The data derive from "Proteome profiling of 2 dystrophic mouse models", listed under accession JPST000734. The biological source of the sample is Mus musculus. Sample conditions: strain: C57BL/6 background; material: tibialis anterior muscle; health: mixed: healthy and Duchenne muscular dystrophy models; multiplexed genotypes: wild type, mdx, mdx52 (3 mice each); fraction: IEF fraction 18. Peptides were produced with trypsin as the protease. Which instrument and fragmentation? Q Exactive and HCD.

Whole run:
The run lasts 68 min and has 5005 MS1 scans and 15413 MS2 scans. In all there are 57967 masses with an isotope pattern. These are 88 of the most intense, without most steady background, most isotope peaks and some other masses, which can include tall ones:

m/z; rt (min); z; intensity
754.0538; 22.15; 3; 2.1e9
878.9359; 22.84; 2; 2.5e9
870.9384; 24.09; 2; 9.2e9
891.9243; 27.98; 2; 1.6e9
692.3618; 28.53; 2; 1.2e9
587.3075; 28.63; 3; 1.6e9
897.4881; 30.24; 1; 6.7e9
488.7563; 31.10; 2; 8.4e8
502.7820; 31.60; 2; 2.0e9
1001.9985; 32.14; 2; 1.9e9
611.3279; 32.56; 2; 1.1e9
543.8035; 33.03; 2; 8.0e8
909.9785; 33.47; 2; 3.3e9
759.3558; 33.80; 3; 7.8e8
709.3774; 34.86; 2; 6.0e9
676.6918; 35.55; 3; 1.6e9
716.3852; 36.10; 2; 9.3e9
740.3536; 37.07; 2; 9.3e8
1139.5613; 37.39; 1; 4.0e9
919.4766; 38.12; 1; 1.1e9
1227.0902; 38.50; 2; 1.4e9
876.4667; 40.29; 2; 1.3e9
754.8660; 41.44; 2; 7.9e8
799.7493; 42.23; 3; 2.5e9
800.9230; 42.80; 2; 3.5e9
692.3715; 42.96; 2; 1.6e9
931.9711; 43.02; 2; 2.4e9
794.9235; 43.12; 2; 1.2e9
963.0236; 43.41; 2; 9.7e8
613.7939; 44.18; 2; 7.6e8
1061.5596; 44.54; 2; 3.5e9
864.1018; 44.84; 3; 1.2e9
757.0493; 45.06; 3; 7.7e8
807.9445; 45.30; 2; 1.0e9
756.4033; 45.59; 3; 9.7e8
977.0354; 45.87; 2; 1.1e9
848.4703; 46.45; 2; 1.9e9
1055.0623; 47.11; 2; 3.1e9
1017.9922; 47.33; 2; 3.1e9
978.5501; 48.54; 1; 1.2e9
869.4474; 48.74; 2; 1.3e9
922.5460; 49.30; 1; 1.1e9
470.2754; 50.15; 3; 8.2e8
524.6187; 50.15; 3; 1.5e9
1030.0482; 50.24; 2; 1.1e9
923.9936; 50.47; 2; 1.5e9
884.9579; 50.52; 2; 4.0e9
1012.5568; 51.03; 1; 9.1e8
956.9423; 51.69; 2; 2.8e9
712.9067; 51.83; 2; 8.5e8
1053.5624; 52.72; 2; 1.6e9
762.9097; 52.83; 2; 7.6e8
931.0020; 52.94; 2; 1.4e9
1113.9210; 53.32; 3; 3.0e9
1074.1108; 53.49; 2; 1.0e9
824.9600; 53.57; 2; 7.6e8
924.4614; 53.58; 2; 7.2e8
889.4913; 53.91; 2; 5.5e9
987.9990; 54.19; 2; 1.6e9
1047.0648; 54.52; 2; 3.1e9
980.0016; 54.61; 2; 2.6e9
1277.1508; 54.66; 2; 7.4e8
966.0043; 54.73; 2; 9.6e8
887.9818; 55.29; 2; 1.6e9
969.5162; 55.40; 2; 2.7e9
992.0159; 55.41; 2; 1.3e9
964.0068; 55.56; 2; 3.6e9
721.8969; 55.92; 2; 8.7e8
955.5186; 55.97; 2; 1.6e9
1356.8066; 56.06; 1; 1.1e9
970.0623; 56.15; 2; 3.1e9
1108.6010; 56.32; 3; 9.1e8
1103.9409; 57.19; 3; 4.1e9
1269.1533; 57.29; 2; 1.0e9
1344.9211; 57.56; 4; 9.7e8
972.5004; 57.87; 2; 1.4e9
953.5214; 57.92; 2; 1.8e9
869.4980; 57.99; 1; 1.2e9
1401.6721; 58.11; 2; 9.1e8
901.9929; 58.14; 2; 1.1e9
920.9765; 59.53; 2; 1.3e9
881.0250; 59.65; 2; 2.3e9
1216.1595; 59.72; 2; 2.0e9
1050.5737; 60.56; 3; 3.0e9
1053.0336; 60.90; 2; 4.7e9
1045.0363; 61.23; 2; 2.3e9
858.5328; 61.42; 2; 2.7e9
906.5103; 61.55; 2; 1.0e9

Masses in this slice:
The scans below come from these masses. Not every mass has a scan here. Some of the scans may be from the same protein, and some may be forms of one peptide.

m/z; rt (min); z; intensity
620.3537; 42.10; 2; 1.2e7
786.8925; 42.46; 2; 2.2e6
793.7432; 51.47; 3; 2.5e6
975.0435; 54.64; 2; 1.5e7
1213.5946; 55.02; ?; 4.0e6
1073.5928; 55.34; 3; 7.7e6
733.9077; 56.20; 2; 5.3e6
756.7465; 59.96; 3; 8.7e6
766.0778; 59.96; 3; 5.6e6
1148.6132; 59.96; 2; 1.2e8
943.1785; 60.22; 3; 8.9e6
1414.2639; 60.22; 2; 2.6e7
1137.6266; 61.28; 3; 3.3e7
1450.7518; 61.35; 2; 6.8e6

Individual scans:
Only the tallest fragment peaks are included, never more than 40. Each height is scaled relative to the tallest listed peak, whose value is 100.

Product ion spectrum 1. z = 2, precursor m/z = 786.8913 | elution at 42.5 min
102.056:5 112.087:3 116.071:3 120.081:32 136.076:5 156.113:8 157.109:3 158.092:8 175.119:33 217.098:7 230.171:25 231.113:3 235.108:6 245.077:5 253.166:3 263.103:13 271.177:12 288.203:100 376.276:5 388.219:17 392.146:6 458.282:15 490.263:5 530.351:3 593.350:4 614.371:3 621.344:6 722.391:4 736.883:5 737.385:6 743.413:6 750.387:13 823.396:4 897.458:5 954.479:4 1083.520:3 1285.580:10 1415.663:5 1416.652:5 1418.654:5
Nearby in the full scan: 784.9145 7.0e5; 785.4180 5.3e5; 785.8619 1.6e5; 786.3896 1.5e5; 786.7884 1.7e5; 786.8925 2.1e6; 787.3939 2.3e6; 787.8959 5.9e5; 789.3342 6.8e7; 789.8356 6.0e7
Sequence: (tmt)-K(succ)YEFGESDLR [0.90]
Protein: Cytoplasmic dynein 1 heavy chain 1 (Dync1h1, Q9JHU4)
Peak assignments:
102.056 5 immonium E
112.087 3 immonium R-NH3
116.071 3 ?
120.081 32 immonium F
136.076 5 immonium Y
156.113 8 ?
157.109 3 y1-H2O
158.092 8 y1-NH3
175.119 33 y1
217.098 7 ?
230.171 25 cleaved tag
231.113 3 ?
235.108 6 ?
245.077 5 ?
253.166 3 ?
263.103 13 ?
271.177 12 y2-NH3
288.203 100 y2
376.276 5 ?
388.219 17 ?
392.146 6 ?
458.282 15 b1
490.263 5 y4
530.351 3 ?
593.350 4 a2
614.371 3 ?
621.344 6 b2
722.391 4 a3
736.883 5 ?
737.385 6 ?
743.413 6 ?
750.387 13 b3
823.396 4 y7
897.458 5 b4
954.479 4 b5
1083.520 3 b6
1285.580 10 b8
1415.663 5 ?
1416.652 5 ?
1418.654 5 ?

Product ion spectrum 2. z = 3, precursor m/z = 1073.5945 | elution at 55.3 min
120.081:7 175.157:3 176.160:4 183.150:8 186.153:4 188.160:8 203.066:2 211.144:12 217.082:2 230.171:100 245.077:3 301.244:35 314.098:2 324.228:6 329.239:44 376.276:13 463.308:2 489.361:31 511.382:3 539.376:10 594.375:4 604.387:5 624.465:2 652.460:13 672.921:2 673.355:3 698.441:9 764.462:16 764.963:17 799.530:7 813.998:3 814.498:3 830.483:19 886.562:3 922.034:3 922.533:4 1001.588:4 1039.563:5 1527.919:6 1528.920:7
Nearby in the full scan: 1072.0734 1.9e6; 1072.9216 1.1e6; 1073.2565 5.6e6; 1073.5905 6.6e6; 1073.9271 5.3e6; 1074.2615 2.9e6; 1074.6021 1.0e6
Sequence: (tmt)-VPLLFSDEEDSEVPSGVK(tmt)PEDLK(tmt) selected as M+2 [0.99]
Protein: WASH complex subunit 2 (Washc2, Q6PGL7)
Peak assignments:
120.081 7 immonium F
175.157 3 ?
176.160 4 ?
183.150 8 internal PL-CO
186.153 4 ?
188.160 8 ?
203.066 2 internal SD
211.144 12 internal PL
217.082 2 internal SE
230.171 100 cleaved tag
245.077 3 internal DE
301.244 35 a1
314.098 2 ?
324.228 6 internal PLL
329.239 44 b1
376.276 13 y1
463.308 2 ?
489.361 31 y2
511.382 3 a3
539.376 10 b3
594.375 4 y6++
604.387 5 y3
624.465 2 a4
652.460 13 b4
672.921 2 ?
673.355 3 internal PLLFSD
698.441 9 internal PSGVK(tmt)
764.462 16 y10++
764.963 17 y10++ iso1
799.530 7 b5
813.998 3 y11++
814.498 3 y11++ iso1
830.483 19 y5
886.562 3 b6
922.034 3 y13++
922.533 4 y13++ iso1
1001.588 4 b7
1039.563 5 ?
1527.919 6 y10
1528.920 7 y10 iso1

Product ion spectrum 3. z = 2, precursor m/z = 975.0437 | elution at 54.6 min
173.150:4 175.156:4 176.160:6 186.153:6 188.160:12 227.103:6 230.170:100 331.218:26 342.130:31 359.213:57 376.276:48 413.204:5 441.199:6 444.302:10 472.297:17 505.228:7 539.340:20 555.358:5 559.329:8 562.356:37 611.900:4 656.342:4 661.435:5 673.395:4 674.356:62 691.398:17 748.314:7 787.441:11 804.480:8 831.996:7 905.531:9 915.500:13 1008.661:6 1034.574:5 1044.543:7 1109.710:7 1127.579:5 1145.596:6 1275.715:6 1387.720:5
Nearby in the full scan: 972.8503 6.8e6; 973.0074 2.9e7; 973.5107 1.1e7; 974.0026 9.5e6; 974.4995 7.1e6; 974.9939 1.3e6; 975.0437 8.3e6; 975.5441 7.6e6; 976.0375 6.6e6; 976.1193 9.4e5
Sequence: (tmt)-EISDLQETIEWK(tmt) [0.90]
Protein: Isoform 2 of Leucine-rich repeat flightless-interacting protein 1 (Lrrfip1, Q3UZ39-2) (or a close relative)
Peak assignments:
173.150 4 ?
175.156 4 ?
176.160 6 ?
186.153 6 ?
188.160 12 ?
227.103 6 ?
230.170 100 cleaved tag
331.218 26 a1
342.130 31 ?
359.213 57 b1
376.276 48 y1
413.204 5 ?
441.199 6 ?
444.302 10 a2
472.297 17 b2
505.228 7 ?
539.340 20 ?
555.358 5 ?
559.329 8 b3
562.356 37 y2
611.900 4 ?
656.342 4 b4-H2O
661.435 5 ?
673.395 4 y3-H2O
674.356 62 b4
691.398 17 y3
748.314 7 ?
787.441 11 b5
804.480 8 y4
831.996 7 ?
905.531 9 y5
915.500 13 b6
1008.661 6 ?
1034.574 5 y6
1044.543 7 b7
1109.710 7 ?
1127.579 5 b8-H2O
1145.596 6 b8
1275.715 6 y8
1387.720 5 b10

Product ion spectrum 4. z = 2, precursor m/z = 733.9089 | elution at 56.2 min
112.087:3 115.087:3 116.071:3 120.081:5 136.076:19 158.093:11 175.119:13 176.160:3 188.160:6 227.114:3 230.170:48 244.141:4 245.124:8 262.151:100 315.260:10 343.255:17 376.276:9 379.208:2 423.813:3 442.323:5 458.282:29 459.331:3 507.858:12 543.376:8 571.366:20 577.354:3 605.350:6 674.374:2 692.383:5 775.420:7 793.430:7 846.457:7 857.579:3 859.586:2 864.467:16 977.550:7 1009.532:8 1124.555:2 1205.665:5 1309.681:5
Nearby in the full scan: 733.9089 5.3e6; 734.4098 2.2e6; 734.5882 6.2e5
Sequence: (tmt)-LDFSTAILDSR [0.99]
Protein: F-box only protein 32 (Fbxo32, Q9CPU7)
Peak assignments:
112.087 3 immonium R-NH3
115.087 3 ?
116.071 3 ?
120.081 5 immonium F
136.076 19 ?
158.093 11 y1-NH3
175.119 13 y1
176.160 3 ?
188.160 6 ?
227.114 3 ?
230.170 48 cleaved tag
244.141 4 y2-H2O
245.124 8 y2-NH3
262.151 100 y2
315.260 10 a1
343.255 17 b1
376.276 9 ?
379.208 2 ?
423.813 3 ?
442.323 5 ?
458.282 29 b2
459.331 3 ?
507.858 12 ?
543.376 8 ?
571.366 20 ?
577.354 3 a3
605.350 6 b3
674.374 2 ?
692.383 5 b4
775.420 7 ?
793.430 7 b5
846.457 7 b6-H2O
857.579 3 ?
859.586 2 ?
864.467 16 b6
977.550 7 b7
1009.532 8 y9
1124.555 2 y10
1205.665 5 b9
1309.681 5 ?

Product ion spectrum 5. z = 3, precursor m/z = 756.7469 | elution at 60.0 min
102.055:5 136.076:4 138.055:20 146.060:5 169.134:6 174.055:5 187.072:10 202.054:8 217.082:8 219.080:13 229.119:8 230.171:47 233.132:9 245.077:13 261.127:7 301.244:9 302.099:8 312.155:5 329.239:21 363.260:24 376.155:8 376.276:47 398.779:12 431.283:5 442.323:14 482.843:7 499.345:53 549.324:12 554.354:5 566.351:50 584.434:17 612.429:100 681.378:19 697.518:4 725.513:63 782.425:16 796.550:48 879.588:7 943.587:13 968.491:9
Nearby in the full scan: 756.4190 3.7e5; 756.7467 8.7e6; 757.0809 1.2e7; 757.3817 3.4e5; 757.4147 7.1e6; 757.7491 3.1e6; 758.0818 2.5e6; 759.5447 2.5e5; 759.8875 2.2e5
Sequence: (tmt)-VLGILAM(ox)IDEGETDW(kyn)K(tmt) [0.90]
Protein: Inorganic pyrophosphatase (Ppa1, Q9D819)
Peak assignments:
102.055 5 immonium E
136.076 4 ?
138.055 20 ?
146.060 5 ?
169.134 6 ?
174.055 5 ?
187.072 10 internal EG
202.054 8 ?
217.082 8 internal TD
219.080 13 internal AM(ox)
229.119 8 internal ID
230.171 47 cleaved tag
233.132 9 internal M(ox)I-CO
245.077 13 internal DE
261.127 7 internal M(ox)I
301.244 9 a1
302.099 8 internal DEG
312.155 5 ?
329.239 21 b1
363.260 24 ?
376.155 8 internal M(ox)ID
376.276 47 y1
398.779 12 ?
431.283 5 ?
442.323 14 b2
482.843 7 ?
499.345 53 b3
549.324 12 y2-NH3
554.354 5 ?
566.351 50 y2
584.434 17 a4
612.429 100 b4
681.378 19 y3
697.518 4 a5
725.513 63 b5
782.425 16 y4
796.550 48 b6
879.588 7 b7-CH4SO
943.587 13 b7
968.491 9 y6

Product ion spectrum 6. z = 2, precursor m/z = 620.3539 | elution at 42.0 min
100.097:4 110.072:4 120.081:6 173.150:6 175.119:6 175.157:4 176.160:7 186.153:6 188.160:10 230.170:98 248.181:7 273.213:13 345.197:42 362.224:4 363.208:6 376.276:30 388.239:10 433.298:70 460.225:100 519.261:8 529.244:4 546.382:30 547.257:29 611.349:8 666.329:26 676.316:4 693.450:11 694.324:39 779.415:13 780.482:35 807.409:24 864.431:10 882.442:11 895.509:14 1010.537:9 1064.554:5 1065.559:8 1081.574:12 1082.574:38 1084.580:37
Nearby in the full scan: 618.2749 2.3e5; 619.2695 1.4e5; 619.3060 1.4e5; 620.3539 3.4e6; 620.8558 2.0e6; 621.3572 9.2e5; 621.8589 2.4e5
Sequence: (tmt)-DDSFLGK(tmt) [0.99]
Protein: Alpha-parvin (Parva, Q9EPC1)
Peak assignments:
100.097 4 ?
110.072 4 ?
120.081 6 immonium F
173.150 6 ?
175.119 6 ?
175.157 4 ?
176.160 7 ?
186.153 6 ?
188.160 10 ?
230.170 98 cleaved tag
248.181 7 ?
273.213 13 ?
345.197 42 b1
362.224 4 ?
363.208 6 ?
376.276 30 y1
388.239 10 ?
433.298 70 y2
460.225 100 b2
519.261 8 a3
529.244 4 b3-H2O
546.382 30 y3
547.257 29 b3
611.349 8 p-H2O++
666.329 26 a4
676.316 4 b4-H2O
693.450 11 y4
694.324 39 b4
779.415 13 a5
780.482 35 y5
807.409 24 b5
864.431 10 b6
882.442 11 ?
895.509 14 y6
1010.537 9 ?
1064.554 5 ?
1065.559 8 ?
1081.574 12 ?
1082.574 38 ?
1084.580 37 ?

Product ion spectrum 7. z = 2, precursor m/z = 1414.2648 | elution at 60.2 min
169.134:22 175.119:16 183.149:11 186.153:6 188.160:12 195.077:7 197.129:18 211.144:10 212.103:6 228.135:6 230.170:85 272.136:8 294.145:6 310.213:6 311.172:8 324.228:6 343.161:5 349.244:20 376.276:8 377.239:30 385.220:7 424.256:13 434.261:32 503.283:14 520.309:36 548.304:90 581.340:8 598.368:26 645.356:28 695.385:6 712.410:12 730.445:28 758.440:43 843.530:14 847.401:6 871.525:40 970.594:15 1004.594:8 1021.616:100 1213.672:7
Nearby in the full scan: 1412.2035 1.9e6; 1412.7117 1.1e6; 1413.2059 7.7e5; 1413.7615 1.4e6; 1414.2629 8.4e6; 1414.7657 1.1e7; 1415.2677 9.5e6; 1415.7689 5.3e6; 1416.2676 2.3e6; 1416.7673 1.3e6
Sequence: (tmt)-FGNPLLVQDVESYDPVLNPVLNR [0.99]
Protein: Cytoplasmic dynein 1 heavy chain 1 (Dync1h1, Q9JHU4)
Peak assignments:
169.134 22 internal PV-CO
175.119 16 y1
183.149 11 internal PL-CO
186.153 6 ?
188.160 12 ?
195.077 7 ?
197.129 18 internal PV
211.144 10 internal PL
212.103 6 internal NP
228.135 6 internal VQ
230.170 85 cleaved tag
272.136 8 y2-NH3
294.145 6 ?
310.213 6 internal PVL
311.172 8 internal NPV
324.228 6 internal PLL
343.161 5 internal VQD
349.244 20 a1
376.276 8 ?
377.239 30 b1
385.220 7 y3-NH3
424.256 13 internal PVLN
434.261 32 b2
503.283 14 ?
520.309 36 a3
548.304 90 b3
581.340 8 y5-NH3
598.368 26 y5
645.356 28 b4
695.385 6 y6-NH3
712.410 12 y6
730.445 28 a5
758.440 43 b5
843.530 14 a6
847.401 6 ?
871.525 40 b6
970.594 15 b7
1004.594 8 y9-NH3
1021.616 100 y9
1213.672 7 b9

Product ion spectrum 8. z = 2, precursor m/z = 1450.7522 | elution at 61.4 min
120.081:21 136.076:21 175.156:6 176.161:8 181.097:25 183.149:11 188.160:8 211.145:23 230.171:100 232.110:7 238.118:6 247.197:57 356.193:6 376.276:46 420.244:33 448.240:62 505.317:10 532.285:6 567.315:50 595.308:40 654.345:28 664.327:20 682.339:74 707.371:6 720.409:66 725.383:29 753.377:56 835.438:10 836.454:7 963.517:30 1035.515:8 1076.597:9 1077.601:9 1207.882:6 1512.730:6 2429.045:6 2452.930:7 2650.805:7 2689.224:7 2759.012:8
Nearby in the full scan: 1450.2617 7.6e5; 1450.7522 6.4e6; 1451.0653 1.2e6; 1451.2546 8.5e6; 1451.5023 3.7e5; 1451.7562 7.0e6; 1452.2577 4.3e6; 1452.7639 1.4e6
Sequence: (tmt)-W(diox)FSAPLLLEASEFLAEDSQEK(tmt) [0.90]
Protein: UDP-glucose:glycoprotein glucosyltransferase 1 (Uggt1, Q6P5E4)
Peak assignments:
120.081 21 immonium F
136.076 21 ?
175.156 6 ?
176.161 8 ?
181.097 25 ?
183.149 11 internal PL-CO
188.160 8 ?
211.145 23 internal PL
230.171 100 cleaved tag
232.110 7 ?
238.118 6 ?
247.197 57 ?
356.193 6 ?
376.276 46 y1
420.244 33 a1
448.240 62 b1
505.317 10 y2
532.285 6 ?
567.315 50 a2
595.308 40 b2
654.345 28 a3
664.327 20 b3-H2O
682.339 74 b3
707.371 6 ?
720.409 66 y4
725.383 29 a4
753.377 56 b4
835.438 10 y5
836.454 7 ?
963.517 30 b6
1035.515 8 y7
1076.597 9 b7
1077.601 9 b7 iso1
1207.882 6 ?
1512.730 6 ?
2429.045 6 ?
2452.930 7 ?
2650.805 7 ?
2689.224 7 ?
2759.012 8 ?

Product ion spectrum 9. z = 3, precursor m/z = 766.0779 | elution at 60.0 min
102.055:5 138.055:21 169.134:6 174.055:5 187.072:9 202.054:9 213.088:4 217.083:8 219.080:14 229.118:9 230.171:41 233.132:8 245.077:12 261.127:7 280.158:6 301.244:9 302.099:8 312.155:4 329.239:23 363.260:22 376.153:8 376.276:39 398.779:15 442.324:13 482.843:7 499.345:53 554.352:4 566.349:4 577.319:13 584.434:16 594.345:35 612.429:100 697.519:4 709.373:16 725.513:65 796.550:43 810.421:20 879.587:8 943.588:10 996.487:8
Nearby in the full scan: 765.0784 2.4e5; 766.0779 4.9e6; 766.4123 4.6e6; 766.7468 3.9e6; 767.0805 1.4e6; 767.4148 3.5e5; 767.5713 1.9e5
Compared with scan 5, this peptide measures about 27.99 Da heavier. The peaks in common include scan 5's b1, b2, b3, b4, b5, b6, b7 and y1. Shifted by that mass: that scan's y2 to 594.345, y3 to 709.373, y4 to 810.421, y6 to 996.487.
Sequence: (tmt)-VLGILAM(ox)IDEGETDW(diox)K(tmt) [0.90]
Protein: Inorganic pyrophosphatase (Ppa1, Q9D819)
Peak assignments:
102.055 5 immonium E
138.055 21 ?
169.134 6 ?
174.055 5 ?
187.072 9 internal EG
202.054 9 ?
213.088 4 ?
217.083 8 internal TD
219.080 14 internal AM(ox)
229.118 9 internal ID
230.171 41 cleaved tag
233.132 8 internal M(ox)I-CO
245.077 12 internal DE
261.127 7 internal M(ox)I
280.158 6 ?
301.244 9 a1
302.099 8 internal DEG
312.155 4 ?
329.239 23 b1
363.260 22 ?
376.153 8 internal M(ox)ID
376.276 39 y1
398.779 15 ?
442.324 13 b2
482.843 7 ?
499.345 53 b3
554.352 4 ?
566.349 4 ?
577.319 13 y2-NH3
584.434 16 a4
594.345 35 y2
612.429 100 b4
697.519 4 a5
709.373 16 y3
725.513 65 b5
796.550 43 b6
810.421 20 y4
879.587 8 b7-CH4SO
943.588 10 b7
996.487 8 y6

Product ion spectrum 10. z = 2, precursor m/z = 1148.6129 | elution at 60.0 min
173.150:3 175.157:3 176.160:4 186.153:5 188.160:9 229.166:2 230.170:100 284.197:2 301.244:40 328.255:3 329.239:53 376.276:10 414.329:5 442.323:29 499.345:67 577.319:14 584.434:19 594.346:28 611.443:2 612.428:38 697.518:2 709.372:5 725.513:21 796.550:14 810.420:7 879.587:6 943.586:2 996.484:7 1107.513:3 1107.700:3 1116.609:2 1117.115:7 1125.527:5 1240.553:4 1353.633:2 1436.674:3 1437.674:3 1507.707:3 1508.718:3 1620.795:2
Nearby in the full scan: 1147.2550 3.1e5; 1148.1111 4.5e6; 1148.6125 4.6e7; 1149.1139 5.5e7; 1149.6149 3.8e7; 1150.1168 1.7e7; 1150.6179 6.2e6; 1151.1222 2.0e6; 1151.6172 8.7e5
Same neutral mass as scan 9, in a different charge state and at about the same time. Recurring here: scan 9's b5, b6, b7, y1, y2, y3, y4 and y6.
Sequence: (tmt)-VLGILAM(ox)IDEGETDW(diox)K(tmt) [0.90]
Protein: Inorganic pyrophosphatase (Ppa1, Q9D819)
Peak assignments:
173.150 3 ?
175.157 3 ?
176.160 4 ?
186.153 5 ?
188.160 9 ?
229.166 2 ?
230.170 100 cleaved tag
284.197 2 internal LGI
301.244 40 a1
328.255 3 ?
329.239 53 b1
376.276 10 y1
414.329 5 a2
442.323 29 b2
499.345 67 b3
577.319 14 y2-NH3
584.434 19 a4
594.346 28 y2
611.443 2 ?
612.428 38 b4
697.518 2 a5
709.372 5 y3
725.513 21 b5
796.550 14 b6
810.420 7 y4
879.587 6 b7-CH4SO
943.586 2 b7
996.484 7 y6
1107.513 3 y7-H2O
1107.700 3 b9-CH4SO
1116.609 2 p-CH4SO++
1117.115 7 ?
1125.527 5 y7
1240.553 4 y8
1353.633 2 y9
1436.674 3 y10-CH4SO
1437.674 3 y10-CH4SO iso1
1507.707 3 y11-CH4SO
1508.718 3 y11-CH4SO iso1
1620.795 2 y12-CH4SO

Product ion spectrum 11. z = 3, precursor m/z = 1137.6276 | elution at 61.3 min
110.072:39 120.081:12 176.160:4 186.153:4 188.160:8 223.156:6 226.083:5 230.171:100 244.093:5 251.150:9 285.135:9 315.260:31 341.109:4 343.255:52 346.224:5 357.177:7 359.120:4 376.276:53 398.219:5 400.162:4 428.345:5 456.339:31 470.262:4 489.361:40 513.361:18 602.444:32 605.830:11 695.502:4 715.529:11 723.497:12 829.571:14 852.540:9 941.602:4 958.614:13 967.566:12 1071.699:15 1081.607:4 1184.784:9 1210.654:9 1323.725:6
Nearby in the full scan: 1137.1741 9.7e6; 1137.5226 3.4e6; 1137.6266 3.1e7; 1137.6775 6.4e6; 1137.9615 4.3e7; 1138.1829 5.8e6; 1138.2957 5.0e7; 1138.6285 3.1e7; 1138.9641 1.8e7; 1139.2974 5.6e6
Sequence: (tmt)-IIGPLEDNELFNQDDFHLLENIILK(tmt) [0.99]
Protein: UDP-glucose:glycoprotein glucosyltransferase 1 (Uggt1, Q6P5E4)
Peak assignments:
110.072 39 immonium H
120.081 12 immonium F
176.160 4 ?
186.153 4 ?
188.160 8 ?
223.156 6 internal HL-CO
226.083 5 internal NE-H2O
230.171 100 cleaved tag
244.093 5 internal NE
251.150 9 internal HL
285.135 9 internal FH
315.260 31 a1
341.109 4 internal EDN-H2O
343.255 52 b1
346.224 5 ?
357.177 7 internal NEL
359.120 4 internal EDN
376.276 53 y1
398.219 5 internal FHL
400.162 4 internal DFH
428.345 5 a2
456.339 31 b2
470.262 4 internal LLEN
489.361 40 y2
513.361 18 b3
602.444 32 y3
605.830 11 ?
695.502 4 a5
715.529 11 y4
723.497 12 b5
829.571 14 y5
852.540 9 b6
941.602 4 ?
958.614 13 y6
967.566 12 b7
1071.699 15 y7
1081.607 4 b8
1184.784 9 y8
1210.654 9 b9
1323.725 6 b10

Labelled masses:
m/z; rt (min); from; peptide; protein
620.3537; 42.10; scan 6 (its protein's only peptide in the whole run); (tmt)-DDSFLGK(tmt); Parva (rests on one peptide)
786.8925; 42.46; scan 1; (tmt)-K(succ)YEFGESDLR; Dync1h1
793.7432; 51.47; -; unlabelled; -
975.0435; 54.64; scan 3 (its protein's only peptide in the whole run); (tmt)-EISDLQETIEWK(tmt); Lrrfip1 (or a close relative) (rests on one peptide)
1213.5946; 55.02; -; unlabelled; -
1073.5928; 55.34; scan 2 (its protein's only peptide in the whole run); (tmt)-VPLLFSDEEDSEVPSGVK(tmt)PEDLK(tmt) selected as M+2; Washc2 (rests on one peptide)
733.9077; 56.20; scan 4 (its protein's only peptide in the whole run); (tmt)-LDFSTAILDSR; Fbxo32 (rests on one peptide)
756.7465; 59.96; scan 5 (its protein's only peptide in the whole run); (tmt)-VLGILAM(ox)IDEGETDW(kyn)K(tmt); Ppa1 (rests on one peptide)
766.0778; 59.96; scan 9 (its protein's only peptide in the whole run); (tmt)-VLGILAM(ox)IDEGETDW(diox)K(tmt); Ppa1 (rests on one peptide)
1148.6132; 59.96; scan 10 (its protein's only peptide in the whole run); (tmt)-VLGILAM(ox)IDEGETDW(diox)K(tmt); Ppa1 (rests on one peptide)
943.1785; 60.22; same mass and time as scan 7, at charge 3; (tmt)-FGNPLLVQDVESYDPVLNPVLNR; Dync1h1
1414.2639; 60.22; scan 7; (tmt)-FGNPLLVQDVESYDPVLNPVLNR; Dync1h1
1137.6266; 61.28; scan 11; (tmt)-IIGPLEDNELFNQDDFHLLENIILK(tmt); Uggt1
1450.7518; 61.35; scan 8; (tmt)-W(diox)FSAPLLLEASEFLAEDSQEK(tmt); Uggt1

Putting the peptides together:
- Scans 1 and 7: 2 peptides of Cytoplasmic dynein 1 heavy chain 1 (Dync1h1, Q9JHU4). These scans cover residues 3627-3649 and 4202-4211 of its 4644 residues.
- Scans 8 and 11: 2 peptides of UDP-glucose:glycoprotein glucosyltransferase 1 (Uggt1, Q6P5E4). These scans cover residues 55-75 and 899-923 of its 1551 residues.